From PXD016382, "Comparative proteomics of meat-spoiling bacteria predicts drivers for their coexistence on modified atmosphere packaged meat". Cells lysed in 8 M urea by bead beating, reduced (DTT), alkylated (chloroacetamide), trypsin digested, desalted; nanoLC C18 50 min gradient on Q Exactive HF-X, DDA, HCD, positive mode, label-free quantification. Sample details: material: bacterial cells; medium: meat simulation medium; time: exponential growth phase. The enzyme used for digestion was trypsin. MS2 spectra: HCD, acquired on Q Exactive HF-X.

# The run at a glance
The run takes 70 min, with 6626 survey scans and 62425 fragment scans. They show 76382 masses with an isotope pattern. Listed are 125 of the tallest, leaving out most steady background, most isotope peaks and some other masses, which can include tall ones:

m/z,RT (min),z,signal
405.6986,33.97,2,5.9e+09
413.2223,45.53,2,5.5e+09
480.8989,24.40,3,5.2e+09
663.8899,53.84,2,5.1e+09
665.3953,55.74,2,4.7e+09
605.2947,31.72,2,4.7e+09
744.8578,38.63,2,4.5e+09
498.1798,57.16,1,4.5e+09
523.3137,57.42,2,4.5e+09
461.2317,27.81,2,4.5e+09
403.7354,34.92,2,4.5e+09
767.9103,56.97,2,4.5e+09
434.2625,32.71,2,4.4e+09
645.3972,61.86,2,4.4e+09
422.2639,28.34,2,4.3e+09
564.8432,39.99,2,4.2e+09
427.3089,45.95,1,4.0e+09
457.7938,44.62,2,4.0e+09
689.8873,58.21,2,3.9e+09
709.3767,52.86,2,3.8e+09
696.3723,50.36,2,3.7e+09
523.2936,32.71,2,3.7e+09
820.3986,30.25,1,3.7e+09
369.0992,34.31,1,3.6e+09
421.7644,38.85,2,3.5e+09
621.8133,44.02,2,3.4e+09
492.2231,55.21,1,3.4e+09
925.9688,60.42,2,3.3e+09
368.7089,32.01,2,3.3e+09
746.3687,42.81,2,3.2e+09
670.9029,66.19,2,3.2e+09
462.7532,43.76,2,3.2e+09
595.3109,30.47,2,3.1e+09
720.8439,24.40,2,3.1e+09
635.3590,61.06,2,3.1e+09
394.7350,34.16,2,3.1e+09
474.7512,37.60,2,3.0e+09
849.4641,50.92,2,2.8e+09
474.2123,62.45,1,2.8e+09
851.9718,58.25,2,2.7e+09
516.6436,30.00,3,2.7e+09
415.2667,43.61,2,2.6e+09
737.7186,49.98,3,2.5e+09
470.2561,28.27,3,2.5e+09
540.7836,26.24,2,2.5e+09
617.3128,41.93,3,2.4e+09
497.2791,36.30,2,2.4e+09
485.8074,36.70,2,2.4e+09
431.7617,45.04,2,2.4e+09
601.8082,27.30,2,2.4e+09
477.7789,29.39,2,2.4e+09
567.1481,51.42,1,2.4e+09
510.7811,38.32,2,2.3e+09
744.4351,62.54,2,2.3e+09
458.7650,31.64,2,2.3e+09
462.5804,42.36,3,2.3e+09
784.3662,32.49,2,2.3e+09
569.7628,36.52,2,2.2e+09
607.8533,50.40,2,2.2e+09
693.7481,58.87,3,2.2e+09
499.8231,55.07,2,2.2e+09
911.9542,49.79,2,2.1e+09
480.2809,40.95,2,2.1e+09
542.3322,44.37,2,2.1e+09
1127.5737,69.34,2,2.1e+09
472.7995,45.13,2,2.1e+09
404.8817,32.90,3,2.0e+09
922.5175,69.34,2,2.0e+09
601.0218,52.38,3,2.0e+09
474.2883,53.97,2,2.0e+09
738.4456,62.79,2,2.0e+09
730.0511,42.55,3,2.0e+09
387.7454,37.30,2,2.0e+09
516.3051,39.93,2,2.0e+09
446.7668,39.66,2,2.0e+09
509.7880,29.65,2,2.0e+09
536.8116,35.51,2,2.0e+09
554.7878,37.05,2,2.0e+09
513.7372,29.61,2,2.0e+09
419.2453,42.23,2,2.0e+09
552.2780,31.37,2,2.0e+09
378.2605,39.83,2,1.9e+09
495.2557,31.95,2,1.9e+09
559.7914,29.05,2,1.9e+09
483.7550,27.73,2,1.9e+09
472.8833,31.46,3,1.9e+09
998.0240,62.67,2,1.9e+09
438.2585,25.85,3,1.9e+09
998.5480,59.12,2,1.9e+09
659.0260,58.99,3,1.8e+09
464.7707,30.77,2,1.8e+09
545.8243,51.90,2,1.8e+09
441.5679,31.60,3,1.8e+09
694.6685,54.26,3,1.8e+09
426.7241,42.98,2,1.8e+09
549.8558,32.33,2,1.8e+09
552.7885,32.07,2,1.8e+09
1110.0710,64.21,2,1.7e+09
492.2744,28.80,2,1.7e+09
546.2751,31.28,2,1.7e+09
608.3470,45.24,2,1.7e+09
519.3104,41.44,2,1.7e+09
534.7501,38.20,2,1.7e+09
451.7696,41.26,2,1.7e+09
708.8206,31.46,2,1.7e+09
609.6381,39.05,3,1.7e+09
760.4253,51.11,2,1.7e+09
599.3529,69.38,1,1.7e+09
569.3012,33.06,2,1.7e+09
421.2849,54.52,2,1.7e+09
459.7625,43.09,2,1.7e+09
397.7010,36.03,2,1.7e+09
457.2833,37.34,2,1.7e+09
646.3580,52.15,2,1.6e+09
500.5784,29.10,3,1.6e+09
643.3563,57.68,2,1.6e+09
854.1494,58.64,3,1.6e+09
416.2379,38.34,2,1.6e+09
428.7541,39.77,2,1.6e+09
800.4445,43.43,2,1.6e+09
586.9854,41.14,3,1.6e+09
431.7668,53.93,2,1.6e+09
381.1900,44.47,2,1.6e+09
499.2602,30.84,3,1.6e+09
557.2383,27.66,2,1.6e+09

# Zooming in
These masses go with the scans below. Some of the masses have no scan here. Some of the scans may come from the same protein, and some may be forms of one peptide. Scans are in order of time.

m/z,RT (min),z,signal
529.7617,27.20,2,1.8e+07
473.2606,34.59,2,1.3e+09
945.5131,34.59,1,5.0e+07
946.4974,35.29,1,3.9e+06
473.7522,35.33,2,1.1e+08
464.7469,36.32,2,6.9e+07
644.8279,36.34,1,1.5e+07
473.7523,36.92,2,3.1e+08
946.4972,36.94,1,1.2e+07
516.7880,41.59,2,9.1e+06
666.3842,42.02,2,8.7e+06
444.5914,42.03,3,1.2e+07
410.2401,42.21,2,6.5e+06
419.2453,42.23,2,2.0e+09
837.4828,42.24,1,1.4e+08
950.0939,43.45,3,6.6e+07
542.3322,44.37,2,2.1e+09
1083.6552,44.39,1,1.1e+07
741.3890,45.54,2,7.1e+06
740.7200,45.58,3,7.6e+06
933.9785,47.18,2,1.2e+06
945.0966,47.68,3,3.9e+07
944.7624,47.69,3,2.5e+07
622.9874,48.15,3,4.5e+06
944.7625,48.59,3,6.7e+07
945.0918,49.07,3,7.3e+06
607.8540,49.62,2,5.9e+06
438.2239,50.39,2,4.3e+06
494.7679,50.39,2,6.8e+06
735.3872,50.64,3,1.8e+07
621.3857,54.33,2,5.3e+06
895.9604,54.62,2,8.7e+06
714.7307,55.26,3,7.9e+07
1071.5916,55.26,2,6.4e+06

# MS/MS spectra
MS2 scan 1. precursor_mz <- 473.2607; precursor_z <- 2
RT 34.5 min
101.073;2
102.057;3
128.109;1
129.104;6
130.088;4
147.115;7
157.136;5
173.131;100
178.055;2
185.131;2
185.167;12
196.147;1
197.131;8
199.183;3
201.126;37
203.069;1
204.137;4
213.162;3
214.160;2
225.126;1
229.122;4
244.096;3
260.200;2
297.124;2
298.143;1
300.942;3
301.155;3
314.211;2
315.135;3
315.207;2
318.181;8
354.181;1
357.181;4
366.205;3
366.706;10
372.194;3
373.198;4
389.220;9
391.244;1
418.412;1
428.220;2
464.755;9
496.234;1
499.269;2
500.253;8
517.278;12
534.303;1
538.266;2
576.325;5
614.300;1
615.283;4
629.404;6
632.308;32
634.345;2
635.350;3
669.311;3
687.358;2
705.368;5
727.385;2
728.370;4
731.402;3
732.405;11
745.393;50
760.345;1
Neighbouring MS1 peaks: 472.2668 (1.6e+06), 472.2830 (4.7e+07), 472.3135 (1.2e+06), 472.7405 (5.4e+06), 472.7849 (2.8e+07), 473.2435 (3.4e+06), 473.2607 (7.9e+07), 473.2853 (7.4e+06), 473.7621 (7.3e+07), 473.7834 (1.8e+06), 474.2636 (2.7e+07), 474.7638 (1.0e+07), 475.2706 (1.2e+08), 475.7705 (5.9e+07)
Assigned peaks:
- 173.13: a2
- 745.39: y7
- 201.13: b2
- 632.31: y6
- 517.28: y5
- 389.22: y4
- 318.18: y3
- 500.25: y5-NH3
- 147.12: y1
- 129.10: y1-H2O
- 728.37: y7-NH3
- 373.20: y7++
- 615.28: y6-NH3
- 130.09: y1-NH3
- 204.14: y2
- 229.12: int LD
- 357.18: int LDQ
- 315.14: int DQA
- 244.10: int DQ
- 372.19: y4-NH3
- 301.16: y3-NH3
- 101.07: imm. Q
- 727.39: y7-H2O
- 314.21: b3
- 614.30: y6-H2O
Call: SLLDQANGK (prob. 99%)
Further peaks fit a co-eluting peptide: QLEGQMIK (2+), giving y2 260.20, y3 391.24, b4 428.22, y5 576.33, y6 705.37

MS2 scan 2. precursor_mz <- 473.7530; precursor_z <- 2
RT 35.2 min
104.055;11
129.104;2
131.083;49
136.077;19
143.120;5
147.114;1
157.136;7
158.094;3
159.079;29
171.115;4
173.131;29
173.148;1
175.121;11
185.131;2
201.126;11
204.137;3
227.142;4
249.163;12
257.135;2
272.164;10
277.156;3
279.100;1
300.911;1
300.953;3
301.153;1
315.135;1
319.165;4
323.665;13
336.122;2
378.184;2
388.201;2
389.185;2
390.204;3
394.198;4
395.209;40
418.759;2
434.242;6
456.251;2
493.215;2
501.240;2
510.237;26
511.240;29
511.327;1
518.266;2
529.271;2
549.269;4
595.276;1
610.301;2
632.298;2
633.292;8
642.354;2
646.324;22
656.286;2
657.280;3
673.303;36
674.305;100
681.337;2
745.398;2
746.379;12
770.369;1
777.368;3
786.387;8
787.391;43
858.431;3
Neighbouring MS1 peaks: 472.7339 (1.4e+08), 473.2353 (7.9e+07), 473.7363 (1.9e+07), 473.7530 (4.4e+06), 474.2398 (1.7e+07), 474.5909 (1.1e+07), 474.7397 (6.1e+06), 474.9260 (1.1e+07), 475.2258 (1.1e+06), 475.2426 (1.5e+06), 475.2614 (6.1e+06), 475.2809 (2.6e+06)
Against scan 1, this peptide measures about 0.98 Da heavier. The peaks in common include scan 1's b2, y1 and y2. Shifted by that mass: scan 1's y3 to 319.17, y4 to 390.20, y5 to 518.27, y6 to 633.29, y7 to 746.38.
Assigned peaks:
- 173.13: a2
- 746.38: y7
- 201.13: b2
- 633.29: y6
- 319.17: y3
- 204.14: y2
- 390.20: y4
- 518.27: y5
- 129.10: y1-H2O
- 501.24: y5-NH3
- 147.11: y1
- 301.15: y3-H2O
Call: SLLDQAN(deam)GK (prob. 90%)

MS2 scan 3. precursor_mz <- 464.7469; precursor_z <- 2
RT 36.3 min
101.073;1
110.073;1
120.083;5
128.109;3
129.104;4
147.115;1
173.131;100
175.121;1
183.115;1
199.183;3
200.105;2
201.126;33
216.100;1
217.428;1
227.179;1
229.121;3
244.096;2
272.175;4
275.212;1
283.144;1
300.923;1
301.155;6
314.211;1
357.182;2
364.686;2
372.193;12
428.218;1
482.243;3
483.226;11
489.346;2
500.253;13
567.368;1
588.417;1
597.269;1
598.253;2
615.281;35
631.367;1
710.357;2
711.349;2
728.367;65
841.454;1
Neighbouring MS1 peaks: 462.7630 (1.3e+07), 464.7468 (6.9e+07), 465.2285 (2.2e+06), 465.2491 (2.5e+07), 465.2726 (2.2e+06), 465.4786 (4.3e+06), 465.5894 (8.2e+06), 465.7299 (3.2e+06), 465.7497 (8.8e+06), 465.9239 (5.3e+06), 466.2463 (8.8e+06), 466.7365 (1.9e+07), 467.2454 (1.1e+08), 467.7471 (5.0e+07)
Against scan 1, the neutral mass is about 17.03 Da lighter. Shared peaks include that scan's b2, b3 and y1. Moved by the same mass: that scan's y3 to 301.16, y4 to 372.19, y5 to 500.25, y6 to 615.28, y7 to 728.37.
Assigned peaks:
- 173.13: a2
- 728.37: y7
- 615.28: y6
- 201.13: b2
- 500.25: y5
- 372.19: y4
- 483.23: y5-NH3
- 301.16: y3
- 129.10: y1-H2O
- 199.18: int LL-CO
- 229.12: int LD
- 364.69: y7++
- 357.18: int LDQ
- 598.25: y6-NH3
- 200.11: int QA
- 244.10: int DQ
- 710.36: y7-H2O
- 147.12: y1
- 314.21: b3
- 216.10: int DQ-CO
- 101.07: imm. Q
- 841.45: y8
- 597.27: y6-H2O
- 283.14: y3-H2O
- 227.18: int LL
- 428.22: int LDQA
- 183.12: b2-H2O
Call: SLLDQAN(-nh3)GK (prob. 75%)

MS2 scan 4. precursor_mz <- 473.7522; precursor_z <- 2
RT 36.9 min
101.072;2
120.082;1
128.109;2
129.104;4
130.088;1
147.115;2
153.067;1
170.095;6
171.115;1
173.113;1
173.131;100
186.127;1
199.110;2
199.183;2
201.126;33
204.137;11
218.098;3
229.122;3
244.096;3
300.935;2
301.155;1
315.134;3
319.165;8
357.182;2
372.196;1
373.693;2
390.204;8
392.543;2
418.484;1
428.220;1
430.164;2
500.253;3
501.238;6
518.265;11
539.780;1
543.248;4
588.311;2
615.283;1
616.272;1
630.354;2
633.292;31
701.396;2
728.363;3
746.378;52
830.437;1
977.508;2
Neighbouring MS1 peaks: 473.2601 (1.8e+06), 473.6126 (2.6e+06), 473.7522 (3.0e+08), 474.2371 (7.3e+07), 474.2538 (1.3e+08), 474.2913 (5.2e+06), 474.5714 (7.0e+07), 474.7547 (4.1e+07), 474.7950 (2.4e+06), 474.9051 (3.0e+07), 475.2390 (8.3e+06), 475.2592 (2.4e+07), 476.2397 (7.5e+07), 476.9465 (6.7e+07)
Same precursor as scan 2, but 2 min later. Recurring here: that scan's b2, y1, y2, y3, y4, y5, y6 and y7.
Assigned peaks:
- 173.13: a2
- 746.38: y7
- 201.13: b2
- 633.29: y6
- 204.14: y2
- 518.27: y5
- 319.17: y3
- 390.20: y4
- 501.24: y5-NH3
- 129.10: y1-H2O
- 315.13: int DQA
- 728.36: y7-H2O
- 244.10: int DQ
- 229.12: int LD
- 357.18: int LDQ
- 147.12: y1
- 430.16: int DQAN(deam)
- 373.69: y7++
- 101.07: imm. Q
- 615.28: y6-H2O
- 186.13: y2-H2O
- 301.16: y3-H2O
- 428.22: int LDQA
- 130.09: y1-NH3
Call: SLLDQAN(deam)GK (prob. 99%)

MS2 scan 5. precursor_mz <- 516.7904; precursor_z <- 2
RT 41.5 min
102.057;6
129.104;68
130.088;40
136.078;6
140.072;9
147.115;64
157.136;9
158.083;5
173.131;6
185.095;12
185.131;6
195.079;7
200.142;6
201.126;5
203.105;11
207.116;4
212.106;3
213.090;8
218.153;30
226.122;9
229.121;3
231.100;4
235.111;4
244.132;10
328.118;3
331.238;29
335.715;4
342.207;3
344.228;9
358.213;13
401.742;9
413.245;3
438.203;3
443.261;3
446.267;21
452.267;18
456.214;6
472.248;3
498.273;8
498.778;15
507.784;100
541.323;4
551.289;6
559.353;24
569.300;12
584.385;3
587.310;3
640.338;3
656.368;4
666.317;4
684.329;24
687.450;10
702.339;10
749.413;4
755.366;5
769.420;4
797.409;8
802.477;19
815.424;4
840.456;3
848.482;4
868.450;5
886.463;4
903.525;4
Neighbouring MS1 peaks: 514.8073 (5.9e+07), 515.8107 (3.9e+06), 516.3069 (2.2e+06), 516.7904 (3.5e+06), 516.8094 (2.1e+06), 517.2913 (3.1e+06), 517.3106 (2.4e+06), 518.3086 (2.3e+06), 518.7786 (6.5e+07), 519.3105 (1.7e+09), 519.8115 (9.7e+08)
Assigned peaks:
- 507.78: precursor-H2O++
- 129.10: y1-H2O
- 147.12: y1
- 130.09: y1-NH3
- 218.15: y2
- 331.24: y3
- 684.33: b6-H2O
- 559.35: y5
- 446.27: y4
- 802.48: y7
- 452.27: y8++
- 569.30: b5-H2O
- 203.11: a2
- 687.45: y6
- 702.34: b6
- 244.13: int DK
- 401.74: y7++
- 157.14: int LA-CO
- 344.23: y6++
- 797.41: b7-H2O
- 213.09: b2-H2O
- 185.13: int LA
- 200.14: y2-H2O
- 456.21: b4-H2O
- 102.06: a1
- 868.45: b8-H2O
- 201.13: y2-NH3
- 231.10: b2
- 886.46: b8
- 815.42: b7
- 335.72: y6-NH3++
- 903.53: y8
- 229.12: int ID
- 587.31: b5
- 472.25: int DKID
- 342.21: int IDL
- 443.26: y8-H2O++
- 413.25: int IDLA
- 328.12: b3-H2O
Call: ETDKIDLAK (prob. 99%)

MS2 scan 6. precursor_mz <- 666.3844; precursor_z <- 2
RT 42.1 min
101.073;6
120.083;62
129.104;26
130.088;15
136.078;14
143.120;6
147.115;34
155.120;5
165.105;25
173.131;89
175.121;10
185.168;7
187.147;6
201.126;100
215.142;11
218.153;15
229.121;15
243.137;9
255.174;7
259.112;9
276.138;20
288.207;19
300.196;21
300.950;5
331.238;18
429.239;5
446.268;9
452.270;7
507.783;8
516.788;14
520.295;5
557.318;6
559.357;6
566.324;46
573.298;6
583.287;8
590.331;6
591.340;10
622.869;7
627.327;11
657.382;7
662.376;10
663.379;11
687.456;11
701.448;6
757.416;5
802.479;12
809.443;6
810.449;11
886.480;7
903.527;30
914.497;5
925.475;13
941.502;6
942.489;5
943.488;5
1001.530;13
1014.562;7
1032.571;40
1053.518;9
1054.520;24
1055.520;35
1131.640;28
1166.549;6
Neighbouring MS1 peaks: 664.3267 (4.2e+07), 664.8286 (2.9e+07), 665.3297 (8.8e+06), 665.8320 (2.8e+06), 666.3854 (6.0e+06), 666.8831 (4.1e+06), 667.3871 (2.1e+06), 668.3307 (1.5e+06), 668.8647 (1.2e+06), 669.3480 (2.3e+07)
Compared with scan 5, this peptide measures about 299.19 Da heavier. The peaks in common include scan 5's y1, y2, y3, y4, y5, y7, y8 and y8++. Moved by the same mass: scan 5's b6 to 1001.53 (b9 here).
Assigned peaks:
- 201.13: b2
- 173.13: a2
- 566.32: y10++
- 1032.57: y9
- 147.12: y1
- 903.53: y8
- 1131.64: y10
- 129.10: y1-H2O
- 300.20: b3
- 331.24: y3
- 218.15: y2
- 229.12: int VE
- 130.09: y1-NH3
- 516.79: y9++
- 1001.53: b9
- 802.48: y7
- 446.27: y4
- 507.78: y9-H2O++
- 657.38: precursor-H2O++
- 622.87: y11++
- 1014.56: y9-H2O
- 452.27: y8++
- 559.36: y5
- 557.32: y10-H2O++
- 429.24: b4
Call: SLVETDKIDLAK (prob. 99%)

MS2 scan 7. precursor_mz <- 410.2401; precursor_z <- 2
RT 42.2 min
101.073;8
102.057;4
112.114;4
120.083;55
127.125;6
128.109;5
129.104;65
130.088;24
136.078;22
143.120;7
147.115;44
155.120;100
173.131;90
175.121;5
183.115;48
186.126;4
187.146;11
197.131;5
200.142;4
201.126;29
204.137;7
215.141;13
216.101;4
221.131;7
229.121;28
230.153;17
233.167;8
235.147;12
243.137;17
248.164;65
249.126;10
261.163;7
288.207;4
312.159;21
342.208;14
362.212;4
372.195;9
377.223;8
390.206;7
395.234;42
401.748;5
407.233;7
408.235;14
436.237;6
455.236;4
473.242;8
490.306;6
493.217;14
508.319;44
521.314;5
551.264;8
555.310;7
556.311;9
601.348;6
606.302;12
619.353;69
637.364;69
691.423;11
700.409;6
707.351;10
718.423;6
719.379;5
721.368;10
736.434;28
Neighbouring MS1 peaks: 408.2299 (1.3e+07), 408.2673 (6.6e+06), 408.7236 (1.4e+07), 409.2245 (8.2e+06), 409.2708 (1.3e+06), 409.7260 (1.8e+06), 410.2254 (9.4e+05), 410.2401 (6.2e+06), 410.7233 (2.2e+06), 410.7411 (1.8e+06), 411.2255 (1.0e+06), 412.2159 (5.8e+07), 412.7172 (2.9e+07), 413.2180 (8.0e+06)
Assigned peaks:
- 155.12: a2
- 637.36: y5
- 619.35: y5-H2O
- 248.16: y2
- 129.10: y1-H2O
- 120.08: imm. F
- 183.12: b2
- 508.32: y4
- 147.12: y1
- 395.23: y3
- 201.13: int VE-CO
- 229.12: int VE
- 736.43: y6
- 130.09: y1-NH3
- 312.16: b3
- 230.15: y2-H2O
- 243.14: int EL
- 342.21: int VEL
- 215.14: int EL-CO
- 249.13: int FT
- 372.20: int ELF-H2O
- 377.22: y3-H2O
- 233.17: int LF-CO
- 390.21: int ELF
- 407.23: b4-H2O
- 261.16: int LF
- 221.13: int FT-CO
- 490.31: y4-H2O
- 718.42: y6-H2O
- 102.06: imm. E
- 362.21: int LFT
Call: T(-h2o)VELFTK (prob. 50%) or TVE(-h2o)LFTK (prob. 40%)

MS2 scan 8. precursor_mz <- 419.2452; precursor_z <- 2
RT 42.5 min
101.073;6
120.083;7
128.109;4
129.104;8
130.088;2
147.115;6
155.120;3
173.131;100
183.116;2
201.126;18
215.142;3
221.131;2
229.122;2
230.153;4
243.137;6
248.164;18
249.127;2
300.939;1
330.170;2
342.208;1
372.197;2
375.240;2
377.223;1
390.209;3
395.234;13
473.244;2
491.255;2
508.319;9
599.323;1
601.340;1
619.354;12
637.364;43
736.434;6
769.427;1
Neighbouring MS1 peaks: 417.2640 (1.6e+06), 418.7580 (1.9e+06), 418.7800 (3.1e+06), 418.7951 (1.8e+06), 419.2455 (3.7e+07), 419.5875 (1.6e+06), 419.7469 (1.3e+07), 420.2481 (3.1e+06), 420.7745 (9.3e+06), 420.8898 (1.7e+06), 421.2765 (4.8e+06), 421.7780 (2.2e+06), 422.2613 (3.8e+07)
Assigned peaks:
- 173.13: a2
- 637.36: y5
- 248.16: y2
- 201.13: b2
- 395.23: y3
- 619.35: y5-H2O
- 508.32: y4
- 129.10: y1-H2O
- 120.08: imm. F
- 736.43: y6
- 147.12: y1
- 243.14: int EL
- 230.15: y2-H2O
- 390.21: int ELF
- 215.14: int EL-CO
- 221.13: int FT-CO
- 130.09: y1-NH3
- 229.12: int VE
- 249.13: int FT
- 491.26: int ELFT
- 330.17: b3
- 372.20: int ELF-H2O
- 183.12: b2-H2O
- 342.21: int VEL
- 377.22: y3-H2O
Call: TVELFTK (prob. 99%)

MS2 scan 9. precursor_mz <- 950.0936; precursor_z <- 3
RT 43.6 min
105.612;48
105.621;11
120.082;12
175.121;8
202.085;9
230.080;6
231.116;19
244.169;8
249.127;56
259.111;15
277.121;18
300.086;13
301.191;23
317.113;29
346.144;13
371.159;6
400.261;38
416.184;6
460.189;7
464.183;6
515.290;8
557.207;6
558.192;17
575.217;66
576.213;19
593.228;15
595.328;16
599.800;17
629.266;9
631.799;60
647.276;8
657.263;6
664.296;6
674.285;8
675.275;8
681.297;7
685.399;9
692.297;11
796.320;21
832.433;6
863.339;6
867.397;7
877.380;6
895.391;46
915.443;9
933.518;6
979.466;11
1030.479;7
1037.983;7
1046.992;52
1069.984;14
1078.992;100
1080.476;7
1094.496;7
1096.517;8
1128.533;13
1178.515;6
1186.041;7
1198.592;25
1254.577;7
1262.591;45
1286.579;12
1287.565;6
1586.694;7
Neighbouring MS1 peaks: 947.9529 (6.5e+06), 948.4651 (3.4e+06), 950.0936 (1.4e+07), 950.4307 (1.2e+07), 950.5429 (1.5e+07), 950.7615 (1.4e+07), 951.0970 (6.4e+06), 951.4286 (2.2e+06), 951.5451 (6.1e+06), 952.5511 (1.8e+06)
Assigned peaks:
- 1078.99: y20++
- 575.22: b5-H2O
- 631.80: y12++
- 249.13: a2
- 1046.99: y20-CH4SO++
- 1262.59: y12
- 400.26: y4
- 317.11: int SND
- 1198.59: y12-CH4SO
- 301.19: y3
- 277.12: b2
- 599.80: y12-CH4SO++
- 259.11: b2-H2O
- 593.23: b5
- 1069.98: y20-H2O++
- 1128.53: y21++
- 346.14: b3-H2O
- 120.08: imm. F
- 1286.58: y24++
- 692.30: b6
- 979.47: y9
- 202.09: int SN
- 685.40: y7
- 244.17: y2
- 674.29: b6-H2O
- 675.28: b6-NH3
- 515.29: y5
- 1094.50: y10
- 681.30: int PTETHD
- 460.19: b4-H2O
- 1254.58: y24-CH4SO++
- 1586.69: b14
- 1186.04: y22++
- 230.08: int ND
- 416.18: int SNDV
- 464.18: int FSND
- 832.43: y8
Call: EFSNDVPTETHDDVPADM(ox)M(ox)GLDVGPK (prob. 99%)

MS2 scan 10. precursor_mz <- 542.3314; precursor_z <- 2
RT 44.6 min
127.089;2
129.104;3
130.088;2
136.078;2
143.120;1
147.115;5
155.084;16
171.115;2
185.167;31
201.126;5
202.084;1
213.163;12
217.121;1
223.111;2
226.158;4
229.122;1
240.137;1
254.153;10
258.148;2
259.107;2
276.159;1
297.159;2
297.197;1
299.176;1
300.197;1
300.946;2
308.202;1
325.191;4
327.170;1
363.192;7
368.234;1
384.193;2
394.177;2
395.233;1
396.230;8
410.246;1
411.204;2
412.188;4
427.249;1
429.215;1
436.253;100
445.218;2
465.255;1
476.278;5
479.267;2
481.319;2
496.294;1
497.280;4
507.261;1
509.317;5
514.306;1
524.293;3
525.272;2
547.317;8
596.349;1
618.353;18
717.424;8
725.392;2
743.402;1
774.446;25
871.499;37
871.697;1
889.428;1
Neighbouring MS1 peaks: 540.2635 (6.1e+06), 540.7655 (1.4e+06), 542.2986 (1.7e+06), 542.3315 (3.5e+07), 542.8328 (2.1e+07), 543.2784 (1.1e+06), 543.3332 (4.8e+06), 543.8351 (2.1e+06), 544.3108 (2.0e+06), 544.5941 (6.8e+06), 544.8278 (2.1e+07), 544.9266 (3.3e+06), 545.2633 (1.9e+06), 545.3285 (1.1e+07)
Assigned peaks:
- 436.25: y9++
- 871.50: y9
- 185.17: a2
- 774.45: y8
- 618.35: y6
- 155.08: int PG
- 213.16: b2
- 254.15: int PGV
- 396.23: int PGVAA
- 717.42: y7
- 547.32: y5
- 363.19: y3
- 509.32: int PGVAAI
- 147.12: y1
- 201.13: int IS
- 476.28: y4
- 325.19: int PGVA
- 129.10: y1-H2O
- 130.09: y1-NH3
- 127.09: int PG-CO
- 258.15: y2-H2O
- 171.12: int VA
- 143.12: int VA-CO
- 276.16: y2
- 299.18: int GVAA
- 427.25: y9-H2O++
Call: VLPGVAAISEK (prob. 99%)

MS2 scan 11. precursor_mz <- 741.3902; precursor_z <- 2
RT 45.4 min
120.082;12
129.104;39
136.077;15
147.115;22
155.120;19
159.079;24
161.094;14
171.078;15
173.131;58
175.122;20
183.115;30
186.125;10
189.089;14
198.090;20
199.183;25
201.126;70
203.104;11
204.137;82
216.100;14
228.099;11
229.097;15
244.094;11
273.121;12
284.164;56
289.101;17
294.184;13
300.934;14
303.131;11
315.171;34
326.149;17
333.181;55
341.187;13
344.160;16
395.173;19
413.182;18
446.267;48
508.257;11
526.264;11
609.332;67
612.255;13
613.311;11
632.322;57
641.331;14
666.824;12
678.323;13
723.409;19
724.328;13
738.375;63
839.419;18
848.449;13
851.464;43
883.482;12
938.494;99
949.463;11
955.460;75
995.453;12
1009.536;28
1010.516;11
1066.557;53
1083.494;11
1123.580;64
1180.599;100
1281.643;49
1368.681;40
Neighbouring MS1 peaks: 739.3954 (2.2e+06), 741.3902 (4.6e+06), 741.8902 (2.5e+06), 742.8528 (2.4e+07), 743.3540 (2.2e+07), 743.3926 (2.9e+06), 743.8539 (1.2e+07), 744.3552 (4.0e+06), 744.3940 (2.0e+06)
Assigned peaks:
- 1180.60: y12
- 938.49: y8
- 204.14: y2
- 201.13: b2
- 609.33: y5
- 1123.58: y11
- 738.38: y6
- 173.13: a2
- 632.32: y13-H2O++
- 284.16: b3-H2O
- 333.18: y3
- 1066.56: y10
- 1281.64: y13
- 446.27: y4
- 851.46: y7
- 1368.68: y14
- 129.10: y1-H2O
- 315.17: y3-H2O
- 183.12: b2-H2O
- 1009.54: y9
- 159.08: int TG
- 147.12: y1
- 198.09: int TGG-H2O
- 136.08: imm. Y
- 171.08: int ST-H2O
- 216.10: int TGG
- 189.09: int ST
- 641.33: y13++
- 161.09: int ST-CO
- 341.19: b4-H2O
- 273.12: int TGGG
- 303.13: int STGG
- 526.26: b7-H2O
- 186.13: y2-H2O
Call: ISTGGGASLEYLEGK (prob. 99%)

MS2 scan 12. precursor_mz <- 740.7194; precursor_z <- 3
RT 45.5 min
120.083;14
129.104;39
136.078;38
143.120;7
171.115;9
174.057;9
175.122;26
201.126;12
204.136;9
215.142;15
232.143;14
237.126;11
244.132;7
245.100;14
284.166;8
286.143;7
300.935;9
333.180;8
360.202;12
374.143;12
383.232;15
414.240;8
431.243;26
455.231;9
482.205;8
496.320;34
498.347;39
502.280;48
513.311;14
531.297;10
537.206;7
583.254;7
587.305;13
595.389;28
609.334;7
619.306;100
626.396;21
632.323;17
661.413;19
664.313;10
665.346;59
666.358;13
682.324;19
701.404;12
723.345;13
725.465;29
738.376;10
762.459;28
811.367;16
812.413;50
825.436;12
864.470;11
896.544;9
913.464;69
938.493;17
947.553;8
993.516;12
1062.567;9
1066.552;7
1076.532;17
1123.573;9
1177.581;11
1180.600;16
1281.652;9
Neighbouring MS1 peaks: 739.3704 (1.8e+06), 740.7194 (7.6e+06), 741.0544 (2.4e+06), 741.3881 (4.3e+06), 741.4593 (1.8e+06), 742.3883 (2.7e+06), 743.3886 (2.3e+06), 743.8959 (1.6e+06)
Assigned peaks:
- 913.46: y8
- 665.35: y6
- 812.41: y7
- 502.28: y5
- 136.08: imm. Y
- 725.47: b7
- 431.24: y4
- 175.12: y1
- 626.40: b6
- 682.32: y12-H2O++
- 1076.53: y9
- 383.23: b8-NH3++
- 120.08: imm. F
- 513.31: b5
- 232.14: y2
- 360.20: y3
- 1177.58: y10
- 171.12: b2
- 333.18: y6++
- 414.24: b4
- 286.14: b3
- 244.13: int DK
- 143.12: a2
Call: VADKVLVGGGM(ox)TYTFYAAQGR (prob. 99%)

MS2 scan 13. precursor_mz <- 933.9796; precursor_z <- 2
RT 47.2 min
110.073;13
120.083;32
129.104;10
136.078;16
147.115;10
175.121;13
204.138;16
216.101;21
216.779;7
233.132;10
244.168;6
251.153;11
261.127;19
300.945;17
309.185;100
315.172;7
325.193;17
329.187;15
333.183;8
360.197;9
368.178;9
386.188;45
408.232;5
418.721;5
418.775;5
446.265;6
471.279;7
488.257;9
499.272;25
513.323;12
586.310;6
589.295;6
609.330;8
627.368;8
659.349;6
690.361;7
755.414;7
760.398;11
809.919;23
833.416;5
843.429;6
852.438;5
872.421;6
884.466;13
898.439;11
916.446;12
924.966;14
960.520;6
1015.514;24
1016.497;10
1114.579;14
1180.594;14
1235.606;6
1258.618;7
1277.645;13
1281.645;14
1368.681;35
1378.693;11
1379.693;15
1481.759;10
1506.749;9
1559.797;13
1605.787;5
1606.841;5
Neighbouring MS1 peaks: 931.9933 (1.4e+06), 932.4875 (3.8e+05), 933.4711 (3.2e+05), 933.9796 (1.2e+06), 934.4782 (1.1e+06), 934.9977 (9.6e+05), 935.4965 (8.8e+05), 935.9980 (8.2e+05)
Compared with scan 11, this peptide measures about 385.18 Da heavier. Recurring here: that scan's y1, y2, y3, y4, y5, y12, y13 and y14. Moved by the same mass: scan 11's b2 to 586.31 (b5 here).
Assigned peaks:
- 386.19: b3
- 1368.68: y14
- 120.08: imm. F
- 499.27: b4
- 809.92: y16++
- 216.10: int TGG
- 204.14: y2
- 136.08: imm. Y
- 329.19: int GASL
- 1281.65: y13
- 1180.59: y12
- 924.97: precursor-H2O++
- 110.07: imm. H
- 147.12: y1
- 1016.50: b11
- 1481.76: y15
- 129.10: y1-H2O
- 368.18: b3-H2O
- 609.33: y5
- 333.18: y3
- 1258.62: b13
- 471.28: a4
- 315.17: y3-H2O
- 446.27: y4
- 586.31: b5
Call: FTHISTGGGASLEYLEGK (prob. 99%)

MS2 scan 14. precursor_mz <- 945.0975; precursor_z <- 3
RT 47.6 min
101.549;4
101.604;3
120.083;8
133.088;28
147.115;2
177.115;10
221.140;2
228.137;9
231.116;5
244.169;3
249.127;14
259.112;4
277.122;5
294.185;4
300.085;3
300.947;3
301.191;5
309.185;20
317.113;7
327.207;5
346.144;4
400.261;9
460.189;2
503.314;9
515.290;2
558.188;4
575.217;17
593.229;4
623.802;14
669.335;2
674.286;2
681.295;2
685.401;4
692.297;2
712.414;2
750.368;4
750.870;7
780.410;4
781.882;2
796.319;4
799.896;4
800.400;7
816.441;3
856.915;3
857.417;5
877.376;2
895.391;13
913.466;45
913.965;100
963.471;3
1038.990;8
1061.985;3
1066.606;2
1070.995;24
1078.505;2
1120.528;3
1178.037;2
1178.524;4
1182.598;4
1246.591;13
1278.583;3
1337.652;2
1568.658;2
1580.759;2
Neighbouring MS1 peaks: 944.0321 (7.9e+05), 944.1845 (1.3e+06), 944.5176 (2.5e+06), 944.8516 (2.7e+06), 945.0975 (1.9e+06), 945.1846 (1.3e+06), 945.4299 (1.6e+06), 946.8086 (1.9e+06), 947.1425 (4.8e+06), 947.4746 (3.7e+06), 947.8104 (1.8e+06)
Assigned peaks:
- 1071.00: y20++
- 575.22: b5-H2O
- 623.80: y12++
- 249.13: a2
- 1246.59: y12
- 400.26: y4
- 1038.99: y20-CH4SO++
- 120.08: imm. F
- 317.11: int SND
- 301.19: y3
- 277.12: b2
- 685.40: y7
- 259.11: b2-H2O
- 1182.60: y12-CH4SO
- 593.23: b5
- 346.14: b3-H2O
- 816.44: y8
- 1120.53: y21++
- 963.47: y9
- 1061.99: y20-H2O++
- 244.17: y2
- 1278.58: y24++
- 147.12: y1
- 1078.51: y10
- 692.30: b6
- 515.29: y5
- 674.29: b6-H2O
- 460.19: b4-H2O
- 1178.04: y22++
- 1568.66: b14-H2O
- 681.30: int PTETHD
Call: EFSNDVPTETHDDVPADM(ox)MGLDVGPK isolated at M+1 (prob. 95%)

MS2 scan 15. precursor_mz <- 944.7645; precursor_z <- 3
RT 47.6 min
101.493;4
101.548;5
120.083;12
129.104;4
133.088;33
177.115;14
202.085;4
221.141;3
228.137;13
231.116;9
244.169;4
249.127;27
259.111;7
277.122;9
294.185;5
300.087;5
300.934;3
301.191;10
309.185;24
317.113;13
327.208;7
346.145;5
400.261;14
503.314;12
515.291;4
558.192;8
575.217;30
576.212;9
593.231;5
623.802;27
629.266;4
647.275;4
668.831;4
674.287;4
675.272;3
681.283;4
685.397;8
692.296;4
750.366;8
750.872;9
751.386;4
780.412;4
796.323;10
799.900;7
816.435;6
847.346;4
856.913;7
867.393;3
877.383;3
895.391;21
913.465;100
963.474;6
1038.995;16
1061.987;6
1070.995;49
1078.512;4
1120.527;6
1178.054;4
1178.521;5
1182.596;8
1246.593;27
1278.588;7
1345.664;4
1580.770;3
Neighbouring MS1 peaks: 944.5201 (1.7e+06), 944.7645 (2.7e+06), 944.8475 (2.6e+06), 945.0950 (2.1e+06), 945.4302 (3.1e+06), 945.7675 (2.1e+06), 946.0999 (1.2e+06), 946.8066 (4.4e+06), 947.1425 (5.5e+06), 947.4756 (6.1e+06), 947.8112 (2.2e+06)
Compared with scan 9, this peptide measures about 15.99 Da lighter. Recurring here: that scan's b2, b5, b6, y2, y3, y4, y5 and y7. Shifted by that mass, divided by the ion's charge: that scan's y8 to 816.44, y9 to 963.47, y10 to 1078.51, y12 to 1246.59, y12++ to 623.80.
Assigned peaks:
- 1071.00: y20++
- 575.22: b5-H2O
- 249.13: a2
- 1246.59: y12
- 623.80: y12++
- 1039.00: y20-CH4SO++
- 400.26: y4
- 317.11: int SND
- 120.08: imm. F
- 301.19: y3
- 277.12: b2
- 685.40: y7
- 1182.60: y12-CH4SO
- 1278.59: y24++
- 259.11: b2-H2O
- 1061.99: y20-H2O++
- 1120.53: y21++
- 963.47: y9
- 816.44: y8
- 593.23: b5
- 346.15: b3-H2O
- 1078.51: y10
- 202.09: int SN
- 1345.66: y13
- 244.17: y2
- 692.30: b6
- 515.29: y5
- 674.29: b6-H2O
- 1178.05: y22++
- 129.10: y1-H2O
- 675.27: b6-NH3
Call: EFSNDVPTETHDDVPADM(ox)MGLDVGPK (prob. 95%) or EFSNDVPTETHDDVPADMM(ox)GLDVGPK (prob. 5%)

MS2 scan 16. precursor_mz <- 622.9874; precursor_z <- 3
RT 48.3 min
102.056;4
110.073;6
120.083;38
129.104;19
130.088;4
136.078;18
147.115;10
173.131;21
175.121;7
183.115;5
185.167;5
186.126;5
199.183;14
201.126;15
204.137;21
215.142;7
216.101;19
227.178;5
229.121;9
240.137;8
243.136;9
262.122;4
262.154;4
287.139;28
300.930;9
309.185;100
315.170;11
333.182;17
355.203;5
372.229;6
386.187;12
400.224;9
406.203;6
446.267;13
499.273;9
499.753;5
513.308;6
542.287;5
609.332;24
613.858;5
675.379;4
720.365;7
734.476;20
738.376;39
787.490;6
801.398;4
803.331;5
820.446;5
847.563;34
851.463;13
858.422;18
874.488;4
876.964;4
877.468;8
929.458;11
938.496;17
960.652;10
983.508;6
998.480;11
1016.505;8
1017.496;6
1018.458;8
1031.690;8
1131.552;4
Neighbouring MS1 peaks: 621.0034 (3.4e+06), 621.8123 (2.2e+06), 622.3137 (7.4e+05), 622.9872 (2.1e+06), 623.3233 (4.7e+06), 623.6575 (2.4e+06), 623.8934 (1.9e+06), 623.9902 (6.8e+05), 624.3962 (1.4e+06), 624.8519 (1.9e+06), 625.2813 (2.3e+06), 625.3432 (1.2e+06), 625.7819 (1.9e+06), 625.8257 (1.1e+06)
Same neutral mass as scan 13, in a different charge state. Shared peaks include scan 13's b3, b4, y1, y2, y3, y4 and y5.
Assigned peaks:
- 738.38: y6
- 120.08: imm. F
- 609.33: y5
- 204.14: y2
- 129.10: y1-H2O
- 858.42: b9
- 136.08: imm. Y
- 333.18: y3
- 938.50: y8
- 851.46: y7
- 446.27: y4
- 386.19: b3
- 998.48: b11-H2O
- 929.46: b10
- 315.17: y3-H2O
- 147.12: y1
- 499.27: b4
- 720.37: y6-H2O
- 110.07: imm. H
- 406.20: int LEY
- 186.13: y2-H2O
- 801.40: b8
- 130.09: y1-NH3
- 102.06: imm. E
Call: FTHISTGGGASLEYLEGK (prob. 99%)
Further peaks fit a co-eluting peptide: TNAILLPHVIR (2+), giving y1 175.12, b2 216.10, b3 287.14, b4 400.22, b5 513.31, y6 734.48, y7 847.56, y8 960.65, y9 1031.69

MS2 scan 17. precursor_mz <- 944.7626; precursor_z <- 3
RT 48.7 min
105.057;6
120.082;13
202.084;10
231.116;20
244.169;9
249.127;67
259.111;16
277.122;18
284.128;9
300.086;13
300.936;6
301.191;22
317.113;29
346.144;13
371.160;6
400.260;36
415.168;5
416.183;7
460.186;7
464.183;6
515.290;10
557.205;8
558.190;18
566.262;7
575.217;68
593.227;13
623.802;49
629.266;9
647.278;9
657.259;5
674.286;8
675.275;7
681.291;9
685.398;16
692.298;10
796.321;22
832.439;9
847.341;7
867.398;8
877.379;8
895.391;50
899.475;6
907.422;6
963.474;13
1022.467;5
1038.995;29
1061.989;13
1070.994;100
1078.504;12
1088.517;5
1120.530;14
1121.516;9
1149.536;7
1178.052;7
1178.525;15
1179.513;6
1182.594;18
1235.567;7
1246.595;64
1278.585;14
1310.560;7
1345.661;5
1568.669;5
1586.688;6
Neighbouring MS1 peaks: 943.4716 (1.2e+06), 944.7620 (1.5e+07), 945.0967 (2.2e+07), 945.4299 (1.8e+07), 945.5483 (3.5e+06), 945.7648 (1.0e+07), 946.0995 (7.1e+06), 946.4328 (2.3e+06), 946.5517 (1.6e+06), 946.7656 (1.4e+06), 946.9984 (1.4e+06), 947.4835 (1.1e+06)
The same precursor as scan 15. A modification may sit on another residue here, which would move the fragments between the two sites. Shared peaks include that scan's y10, y12, y12++, y13, y20++, y21++, y22++ and y24++.
Assigned peaks:
- 1070.99: y20++
- 575.22: b5-H2O
- 249.13: a2
- 1246.60: y12
- 623.80: y12++
- 400.26: y4
- 317.11: int SND
- 1039.00: y20-CH4SO++
- 301.19: y3
- 277.12: b2
- 1182.59: y12-CH4SO
- 259.11: b2-H2O
- 685.40: y7
- 1278.59: y24++
- 1120.53: y21++
- 346.14: b3-H2O
- 1061.99: y20-H2O++
- 593.23: b5
- 963.47: y9
- 120.08: imm. F
- 1078.50: y10
- 202.08: int SN
- 692.30: b6
- 515.29: y5
- 681.29: int PTETHD
- 284.13: int PAD
- 832.44: y8
- 244.17: y2
- 674.29: b6-H2O
- 460.19: b4-H2O
- 1149.54: y11
- 675.28: b6-NH3
- 566.26: int PTETH
- 416.18: int SNDV
- 1178.05: y22++
- 464.18: int FSND
- 899.48: y9-CH4SO
- 1586.69: b14
- 907.42: y17++
- 1568.67: b14-H2O
- 415.17: int PADM
- 1022.47: y19++
- 1345.66: y13
Call: EFSNDVPTETHDDVPADMM(ox)GLDVGPK (prob. 95%) or EFSNDVPTETHDDVPADM(ox)MGLDVGPK (prob. 5%)

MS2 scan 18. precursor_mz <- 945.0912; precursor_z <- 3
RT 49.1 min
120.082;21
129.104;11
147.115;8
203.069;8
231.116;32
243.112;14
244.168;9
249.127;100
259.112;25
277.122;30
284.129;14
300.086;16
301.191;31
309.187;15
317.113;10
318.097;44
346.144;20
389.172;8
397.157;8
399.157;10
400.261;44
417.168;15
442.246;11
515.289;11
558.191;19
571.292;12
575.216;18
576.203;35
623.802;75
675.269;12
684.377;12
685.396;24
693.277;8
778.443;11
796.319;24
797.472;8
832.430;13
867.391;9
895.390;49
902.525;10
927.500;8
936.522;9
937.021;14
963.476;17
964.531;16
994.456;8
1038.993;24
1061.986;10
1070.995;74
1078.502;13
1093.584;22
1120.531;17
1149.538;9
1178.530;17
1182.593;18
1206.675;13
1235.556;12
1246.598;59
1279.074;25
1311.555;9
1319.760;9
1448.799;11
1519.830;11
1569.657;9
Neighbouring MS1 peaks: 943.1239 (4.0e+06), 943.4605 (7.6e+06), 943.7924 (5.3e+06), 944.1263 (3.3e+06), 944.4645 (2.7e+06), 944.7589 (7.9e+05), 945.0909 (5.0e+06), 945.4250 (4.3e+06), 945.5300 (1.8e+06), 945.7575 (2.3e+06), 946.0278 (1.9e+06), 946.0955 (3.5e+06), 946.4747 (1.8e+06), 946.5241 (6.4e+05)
Compared with scan 15, this peptide measures about 0.98 Da heavier. Recurring here: that scan's y5, y7, y9, y10, y12, y12++, y20++ and y21++. Shifted by that mass, divided by the ion's charge: scan 15's b6 to 693.28, y24++ to 1279.07.
Assigned peaks:
- 249.13: a2
- 623.80: y12++
- 1071.00: y20++
- 1246.60: y12
- 400.26: y4
- 318.10: int SN(deam)D
- 576.20: b5-H2O
- 301.19: y3
- 277.12: b2
- 259.11: b2-H2O
- 1279.07: y24++
- 685.40: y7
- 1038.99: y20-CH4SO++
- 120.08: imm. F
- 346.14: b3-H2O
- 1182.59: y12-CH4SO
- 1120.53: y21++
- 963.48: y9
- 300.09: int SN(deam)D-H2O
- 417.17: int SN(deam)DV
- 284.13: int PAD
- 1078.50: y10
- 832.43: y8
- 1235.56: y23++
- 675.27: b6-H2O
- 515.29: y5
- 129.10: y1-H2O
- 1061.99: y20-H2O++
- 1149.54: y11
- 1569.66: b14-H2O
- 244.17: y2
- 693.28: b6
- 147.12: y1
- 203.07: int SN(deam)
Call: EFSN(deam)DVPTETHDDVPADMM(ox)GLDVGPK (prob. 85%)

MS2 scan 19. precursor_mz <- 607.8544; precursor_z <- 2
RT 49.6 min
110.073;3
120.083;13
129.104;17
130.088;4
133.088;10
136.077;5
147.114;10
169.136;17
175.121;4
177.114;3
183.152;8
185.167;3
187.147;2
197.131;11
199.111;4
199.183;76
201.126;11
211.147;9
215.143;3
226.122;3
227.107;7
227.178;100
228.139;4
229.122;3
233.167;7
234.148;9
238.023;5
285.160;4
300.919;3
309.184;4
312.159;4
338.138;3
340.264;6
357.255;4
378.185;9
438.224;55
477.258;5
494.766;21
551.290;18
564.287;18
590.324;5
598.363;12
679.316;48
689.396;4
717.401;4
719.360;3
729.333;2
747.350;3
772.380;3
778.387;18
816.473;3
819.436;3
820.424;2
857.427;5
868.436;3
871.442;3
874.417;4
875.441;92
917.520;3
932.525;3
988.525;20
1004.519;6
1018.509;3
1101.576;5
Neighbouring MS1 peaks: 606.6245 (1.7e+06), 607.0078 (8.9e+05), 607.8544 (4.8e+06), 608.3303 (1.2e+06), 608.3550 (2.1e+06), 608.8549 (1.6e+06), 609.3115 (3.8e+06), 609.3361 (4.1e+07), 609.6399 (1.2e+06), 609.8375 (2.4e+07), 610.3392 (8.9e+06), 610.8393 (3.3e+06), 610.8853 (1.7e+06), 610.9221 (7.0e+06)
Assigned peaks:
- 227.18: b2
- 875.44: y8
- 199.18: a2
- 438.22: y8++
- 679.32: y6
- 494.77: y9++
- 988.53: y9
- 778.39: y7
- 564.29: y5
- 169.14: int PV-CO
- 129.10: y1-H2O
- 201.13: y2-NH3
- 197.13: int PV
- 147.11: y1
- 378.19: y3
- 340.26: b3
- 857.43: y8-H2O
- 477.26: y4
- 130.09: y1-NH3
- 312.16: int PVD
Call: LILPVDSVC(cam)AK (prob. 99%)
Further peaks fit a co-eluting peptide: IPEWVQIDSK (2+), giving b2 211.15, y2 234.15, y5 590.32, y6 689.40, y8 1004.52, y9 1101.58

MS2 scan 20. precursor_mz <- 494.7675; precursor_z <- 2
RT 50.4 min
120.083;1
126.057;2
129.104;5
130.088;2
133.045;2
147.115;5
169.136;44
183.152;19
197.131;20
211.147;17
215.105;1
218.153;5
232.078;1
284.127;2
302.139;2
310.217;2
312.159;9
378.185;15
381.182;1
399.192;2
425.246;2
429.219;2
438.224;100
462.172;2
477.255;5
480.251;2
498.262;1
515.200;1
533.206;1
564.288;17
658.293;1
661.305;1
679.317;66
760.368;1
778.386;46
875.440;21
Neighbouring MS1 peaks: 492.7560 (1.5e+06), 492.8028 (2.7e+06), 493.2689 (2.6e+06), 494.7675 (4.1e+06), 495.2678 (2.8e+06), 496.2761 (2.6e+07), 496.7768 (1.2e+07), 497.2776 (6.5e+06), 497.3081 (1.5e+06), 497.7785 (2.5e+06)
Against scan 19, this peptide measures about 226.17 Da lighter. Recurring here: scan 19's y1, y3, y4, y5, y6, y7, y8 and y8++.
Assigned peaks:
- 438.22: y8++
- 679.32: y6
- 778.39: y7
- 169.14: int PV-CO
- 875.44: y8
- 197.13: int PV
- 183.15: a2
- 211.15: b2
- 564.29: y5
- 378.19: y3
- 312.16: int PVD
- 129.10: y1-H2O
- 147.12: y1
- 218.15: y2
- 477.26: y4
- 130.09: y1-NH3
- 310.22: b3
- 399.19: int PVDS
- 429.22: y8-H2O++
- 133.05: imm. C(cam)
- 462.17: int DSVC(cam)
- 302.14: int VDS
- 284.13: int VDS-H2O
- 425.25: b4
- 381.18: y7-NH3++
- 658.29: int PVDSVC(cam)
- 661.31: y6-H2O
- 498.26: int PVDSV
- 232.08: int C(cam)A
- 215.11: int VD
Call: LPVDSVC(cam)AK (prob. 99%)

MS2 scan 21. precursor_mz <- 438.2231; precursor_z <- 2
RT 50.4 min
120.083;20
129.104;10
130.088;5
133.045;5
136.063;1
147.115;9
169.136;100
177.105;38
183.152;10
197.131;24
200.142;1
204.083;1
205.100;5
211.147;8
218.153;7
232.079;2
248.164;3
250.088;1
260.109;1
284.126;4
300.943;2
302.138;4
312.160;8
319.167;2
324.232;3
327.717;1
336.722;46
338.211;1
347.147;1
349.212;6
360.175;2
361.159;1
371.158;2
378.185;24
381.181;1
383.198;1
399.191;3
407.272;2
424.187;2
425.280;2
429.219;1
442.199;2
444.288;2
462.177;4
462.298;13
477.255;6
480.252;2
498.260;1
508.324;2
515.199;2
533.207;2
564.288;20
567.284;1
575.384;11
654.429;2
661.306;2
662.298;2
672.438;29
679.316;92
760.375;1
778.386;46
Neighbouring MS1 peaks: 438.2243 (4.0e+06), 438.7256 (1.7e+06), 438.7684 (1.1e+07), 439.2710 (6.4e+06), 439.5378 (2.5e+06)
Compared with scan 20, the neutral mass is about 113.09 Da lighter. The two peak together, so the shorter may have broken off the longer in the ion source. The peaks in common include scan 20's y1, y2, y3, y4, y5, y6 and y7. Moved by the same mass: scan 20's b3 to 197.13 (b2 here), b4 to 312.16 (b3 here).
Assigned peaks:
- 169.14: a2
- 679.32: y6
- 778.39: y7
- 378.19: y3
- 197.13: b2
- 564.29: y5
- 129.10: y1-H2O
- 147.12: y1
- 312.16: b3
- 218.15: y2
- 477.26: y4
- 130.09: y1-NH3
- 133.05: imm. C(cam)
- 302.14: int VDS
- 284.13: int VDS-H2O
- 399.19: b4
- 232.08: int C(cam)A
- 661.31: y6-H2O
- 360.18: y3-H2O
- 480.25: b5-H2O
- 381.18: b4-H2O
- 260.11: int VC(cam)
- 498.26: b5
- 760.38: y7-H2O
- 429.22: precursor-H2O++
- 204.08: int C(cam)A-CO
- 200.14: y2-H2O
- 361.16: y3-NH3
Call: PVDSVC(cam)AK (prob. 99%)

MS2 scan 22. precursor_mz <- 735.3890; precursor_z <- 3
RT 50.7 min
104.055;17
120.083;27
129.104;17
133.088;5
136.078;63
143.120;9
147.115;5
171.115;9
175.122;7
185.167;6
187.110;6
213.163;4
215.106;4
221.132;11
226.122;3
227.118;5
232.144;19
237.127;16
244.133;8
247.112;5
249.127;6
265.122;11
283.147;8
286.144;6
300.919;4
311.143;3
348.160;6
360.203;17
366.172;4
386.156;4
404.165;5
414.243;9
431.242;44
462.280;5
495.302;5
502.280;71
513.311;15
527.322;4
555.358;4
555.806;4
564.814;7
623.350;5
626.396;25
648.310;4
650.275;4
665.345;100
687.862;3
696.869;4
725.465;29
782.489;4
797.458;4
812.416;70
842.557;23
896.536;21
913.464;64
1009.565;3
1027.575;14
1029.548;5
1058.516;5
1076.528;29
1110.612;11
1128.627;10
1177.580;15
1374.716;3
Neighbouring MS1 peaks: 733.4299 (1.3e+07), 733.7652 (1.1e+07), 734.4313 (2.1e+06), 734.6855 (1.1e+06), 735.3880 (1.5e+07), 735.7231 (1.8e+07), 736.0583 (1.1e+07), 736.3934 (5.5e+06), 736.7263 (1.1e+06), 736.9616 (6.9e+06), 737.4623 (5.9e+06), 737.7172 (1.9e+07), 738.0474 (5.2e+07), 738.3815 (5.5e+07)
Relative to scan 12, the neutral mass is about 15.99 Da lighter. The peaks in common include that scan's y3, y4, y5, y6, y7, y8, y9 and y10.
Assigned peaks:
- 665.35: y6
- 502.28: y5
- 812.42: y7
- 913.46: y8
- 136.08: imm. Y
- 431.24: y4
- 725.47: b7
- 1076.53: y9
- 120.08: imm. F
- 626.40: b6
- 896.54: b10
- 232.14: y2
- 360.20: y3
- 104.06: imm. M
- 237.13: int TY-CO
- 513.31: b5
- 1177.58: y10
- 1027.58: b11
- 221.13: int TF-CO
- 1110.61: b12-H2O
- 265.12: int TY
- 1128.63: b12
- 143.12: a2
- 414.24: b4
- 171.12: b2
- 244.13: int DK
- 283.15: int FY-CO
- 564.81: b12++
- 175.12: y1
- 249.13: int TF
- 286.14: b3
- 185.17: int VL-CO
- 348.16: int TYT-H2O
- 1058.52: y9-H2O
- 495.30: b5-H2O
- 247.11: int TY-H2O
- 555.81: b12-H2O++
- 213.16: int VL
- 782.49: b8
- 696.87: b14++
- 366.17: int TYT
- 311.14: int FY
- 1009.57: b11-H2O
- 687.86: b14-H2O++
- 1374.72: b14-H2O
Call: VADKVLVGGGMTYTFYAAQGR (prob. 99%)

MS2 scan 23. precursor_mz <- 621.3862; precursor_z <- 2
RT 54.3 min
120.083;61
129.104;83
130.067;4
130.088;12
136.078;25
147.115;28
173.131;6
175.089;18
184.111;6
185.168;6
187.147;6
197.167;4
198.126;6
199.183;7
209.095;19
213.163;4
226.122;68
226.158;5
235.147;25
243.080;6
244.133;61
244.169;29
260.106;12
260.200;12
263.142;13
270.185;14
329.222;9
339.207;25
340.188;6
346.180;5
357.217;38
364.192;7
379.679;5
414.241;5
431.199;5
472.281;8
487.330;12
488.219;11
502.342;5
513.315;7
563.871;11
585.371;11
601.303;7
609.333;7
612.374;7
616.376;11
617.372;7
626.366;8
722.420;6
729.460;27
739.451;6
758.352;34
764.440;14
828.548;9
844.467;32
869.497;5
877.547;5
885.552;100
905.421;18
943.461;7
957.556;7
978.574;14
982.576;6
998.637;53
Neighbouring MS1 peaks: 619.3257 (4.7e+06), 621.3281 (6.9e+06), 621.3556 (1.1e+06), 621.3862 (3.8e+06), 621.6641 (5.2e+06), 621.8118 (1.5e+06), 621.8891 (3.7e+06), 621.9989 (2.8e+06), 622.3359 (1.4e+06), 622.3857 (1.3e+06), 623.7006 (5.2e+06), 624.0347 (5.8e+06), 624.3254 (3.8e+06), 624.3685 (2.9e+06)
Assigned peaks:
- 885.55: y8
- 129.10: y1-H2O
- 226.12: b2-H2O
- 244.13: b2
- 998.64: y9
- 357.22: b3
- 147.12: y1
- 729.46: y6
- 339.21: b3-H2O
- 270.19: int IGV
- 130.09: y1-NH3
- 260.20: y2
- 487.33: y4
- 563.87: y10++
- 616.38: y5
- 329.22: a3
- 612.37: precursor-H2O++
- 513.32: b5
- 185.17: int VI-CO
- 340.19: b3-NH3
- 982.58: b9
- 414.24: b4
- 213.16: int VI
Call: DKIGVIENLLK (prob. 99%)

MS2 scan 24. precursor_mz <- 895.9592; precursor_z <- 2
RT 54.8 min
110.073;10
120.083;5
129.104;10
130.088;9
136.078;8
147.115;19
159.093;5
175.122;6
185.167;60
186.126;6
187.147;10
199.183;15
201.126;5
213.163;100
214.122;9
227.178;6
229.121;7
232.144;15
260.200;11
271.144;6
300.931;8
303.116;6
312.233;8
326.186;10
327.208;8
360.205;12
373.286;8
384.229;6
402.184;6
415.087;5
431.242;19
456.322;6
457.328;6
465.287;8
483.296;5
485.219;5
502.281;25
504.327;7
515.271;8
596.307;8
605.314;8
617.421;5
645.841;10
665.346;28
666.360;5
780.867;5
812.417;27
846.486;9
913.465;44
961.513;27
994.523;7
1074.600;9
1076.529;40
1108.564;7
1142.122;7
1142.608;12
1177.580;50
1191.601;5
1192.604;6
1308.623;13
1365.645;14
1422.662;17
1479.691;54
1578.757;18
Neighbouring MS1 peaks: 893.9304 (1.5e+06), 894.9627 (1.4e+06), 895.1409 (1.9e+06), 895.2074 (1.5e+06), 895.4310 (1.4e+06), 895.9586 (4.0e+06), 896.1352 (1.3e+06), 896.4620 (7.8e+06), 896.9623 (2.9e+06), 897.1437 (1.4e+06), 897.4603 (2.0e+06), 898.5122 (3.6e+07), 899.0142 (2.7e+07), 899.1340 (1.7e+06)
Against scan 22, this peptide measures about 413.24 Da lighter. Shared peaks include that scan's y3, y4, y5, y6, y7, y8, y9 and y10. Moved by the same mass: that scan's b7 to 312.23 (b3 here), b10 to 483.30 (b6 here).
Assigned peaks:
- 213.16: b2
- 185.17: a2
- 1479.69: y14
- 1177.58: y10
- 913.47: y8
- 1076.53: y9
- 665.35: y6
- 812.42: y7
- 502.28: y5
- 431.24: y4
- 1578.76: y15
- 1422.66: y13
- 232.14: y2
- 1365.65: y12
- 1308.62: y11
- 360.21: y3
- 214.12: int VGG
- 136.08: imm. Y
- 465.29: b6-H2O
- 327.21: int LVGG
- 312.23: b3
- 1108.56: b11-H2O
- 303.12: int GGGM
- 175.12: y1
- 271.14: int AAQ
- 120.08: imm. F
- 483.30: b6
Call: VLVGGGMTYTFYAAQGR (prob. 99%)

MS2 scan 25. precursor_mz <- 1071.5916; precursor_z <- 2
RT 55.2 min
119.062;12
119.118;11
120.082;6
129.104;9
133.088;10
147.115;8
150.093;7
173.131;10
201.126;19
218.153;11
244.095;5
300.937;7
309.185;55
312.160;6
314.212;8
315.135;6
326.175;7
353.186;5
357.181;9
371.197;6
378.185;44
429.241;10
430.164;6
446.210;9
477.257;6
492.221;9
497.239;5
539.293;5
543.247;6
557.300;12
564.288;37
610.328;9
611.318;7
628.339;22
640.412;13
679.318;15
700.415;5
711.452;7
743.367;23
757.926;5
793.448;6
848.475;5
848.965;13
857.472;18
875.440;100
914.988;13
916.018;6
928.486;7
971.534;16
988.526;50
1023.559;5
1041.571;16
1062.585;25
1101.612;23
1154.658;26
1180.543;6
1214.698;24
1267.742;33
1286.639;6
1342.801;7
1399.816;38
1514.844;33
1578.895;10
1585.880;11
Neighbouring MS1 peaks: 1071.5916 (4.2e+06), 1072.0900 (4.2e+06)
Against scan 2, the neutral mass is about 1195.68 Da heavier. The peaks in common include scan 2's b2 and y1. Moved by the same mass: that scan's y2 to 1399.82 (y13 here), y3 to 1514.84 (y14 here), y4 to 1585.88 (y15 here).
Assigned peaks:
- 875.44: y8
- 988.53: y9
- 378.19: y3
- 1399.82: y13
- 564.29: y5
- 1514.84: y14
- 1267.74: b12
- 1154.66: b11
- 1062.59: precursor-H2O++
- 1214.70: y11
- 743.37: b7
- 1101.61: y10
- 628.34: b6
- 201.13: b2
- 857.47: y16++
- 1041.57: b10
- 971.53: y18++
- 679.32: y6
- 848.97: y16-NH3++
- 914.99: y17++
- 557.30: b5
- 1585.88: y15
- 218.15: y2
- 429.24: b4
- 173.13: a2
- 1578.90: b15
- 129.10: y1-H2O
- 357.18: int LDQ
- 610.33: b6-H2O
- 147.12: y1
- 314.21: b3
- 928.49: b9
- 1342.80: y12
- 611.32: b6-NH3
- 477.26: y4
- 315.14: int DQA
- 430.16: int DQAN(deam)
- 793.45: y15++
- 312.16: int PVD
- 848.48: y16-H2O++
- 757.93: y14++
- 1023.56: b10-H2O
- 539.29: b5-H2O
- 244.10: int DQ
- 700.42: y13++
Call: SLLDQAN(deam)GKLILPVDSVC(cam)AK (prob. 99%)

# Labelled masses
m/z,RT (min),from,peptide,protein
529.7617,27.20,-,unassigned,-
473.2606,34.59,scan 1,SLLDQANGK,pgk
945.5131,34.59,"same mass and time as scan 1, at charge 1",SLLDQANGK,pgk
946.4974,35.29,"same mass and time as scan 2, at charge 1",SLLDQAN(deam)GK,pgk
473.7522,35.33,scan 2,SLLDQAN(deam)GK,pgk
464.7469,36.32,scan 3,SLLDQAN(-nh3)GK (uncertain),"pgk, if the peptide is right"
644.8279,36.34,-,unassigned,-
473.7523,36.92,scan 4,SLLDQAN(deam)GK,pgk
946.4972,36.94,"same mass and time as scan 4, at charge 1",SLLDQAN(deam)GK,pgk
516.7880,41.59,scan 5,ETDKIDLAK,pgk
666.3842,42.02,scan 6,SLVETDKIDLAK,pgk
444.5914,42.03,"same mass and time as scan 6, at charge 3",SLVETDKIDLAK,pgk
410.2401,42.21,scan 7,T(-h2o)VELFTK (site uncertain),pgk
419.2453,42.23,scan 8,TVELFTK,pgk
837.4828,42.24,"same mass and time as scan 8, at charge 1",TVELFTK,pgk
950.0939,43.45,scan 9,EFSNDVPTETHDDVPADM(ox)M(ox)GLDVGPK,pgk
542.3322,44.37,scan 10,VLPGVAAISEK,pgk
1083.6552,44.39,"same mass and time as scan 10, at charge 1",VLPGVAAISEK,pgk
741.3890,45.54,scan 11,ISTGGGASLEYLEGK,pgk
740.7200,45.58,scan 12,VADKVLVGGGM(ox)TYTFYAAQGR,pgk
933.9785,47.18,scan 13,FTHISTGGGASLEYLEGK,pgk
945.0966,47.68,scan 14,EFSNDVPTETHDDVPADM(ox)MGLDVGPK isolated at M+1,pgk
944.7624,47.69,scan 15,EFSNDVPTETHDDVPADM(ox)MGLDVGPK (site uncertain),pgk
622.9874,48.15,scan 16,FTHISTGGGASLEYLEGK,pgk
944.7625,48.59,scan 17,EFSNDVPTETHDDVPADMM(ox)GLDVGPK (site uncertain),pgk
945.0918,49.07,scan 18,EFSN(deam)DVPTETHDDVPADMM(ox)GLDVGPK,pgk
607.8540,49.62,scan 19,LILPVDSVC(cam)AK,pgk
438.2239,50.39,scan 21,PVDSVC(cam)AK,pgk
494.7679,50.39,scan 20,LPVDSVC(cam)AK,pgk
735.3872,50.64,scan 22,VADKVLVGGGMTYTFYAAQGR,pgk
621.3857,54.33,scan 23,DKIGVIENLLK,pgk
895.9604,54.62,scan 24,VLVGGGMTYTFYAAQGR,pgk
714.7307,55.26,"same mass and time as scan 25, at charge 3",SLLDQAN(deam)GKLILPVDSVC(cam)AK,pgk
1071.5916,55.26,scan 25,SLLDQAN(deam)GKLILPVDSVC(cam)AK,pgk

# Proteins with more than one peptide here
- Scans 1, 2, 4, 5, 6, 7, 8, 9, 10, 11, 12, 13, 14, 15, 16, 17, 18, 19, 20, 21, 22, 23, 24 and 25: 15 peptides of Phosphoglycerate kinase (pgk, A0AAW9JT32). These scans cover residues 205-236, 241-305 and 366-394 of its 394 residues. Scan 3 may belong here too.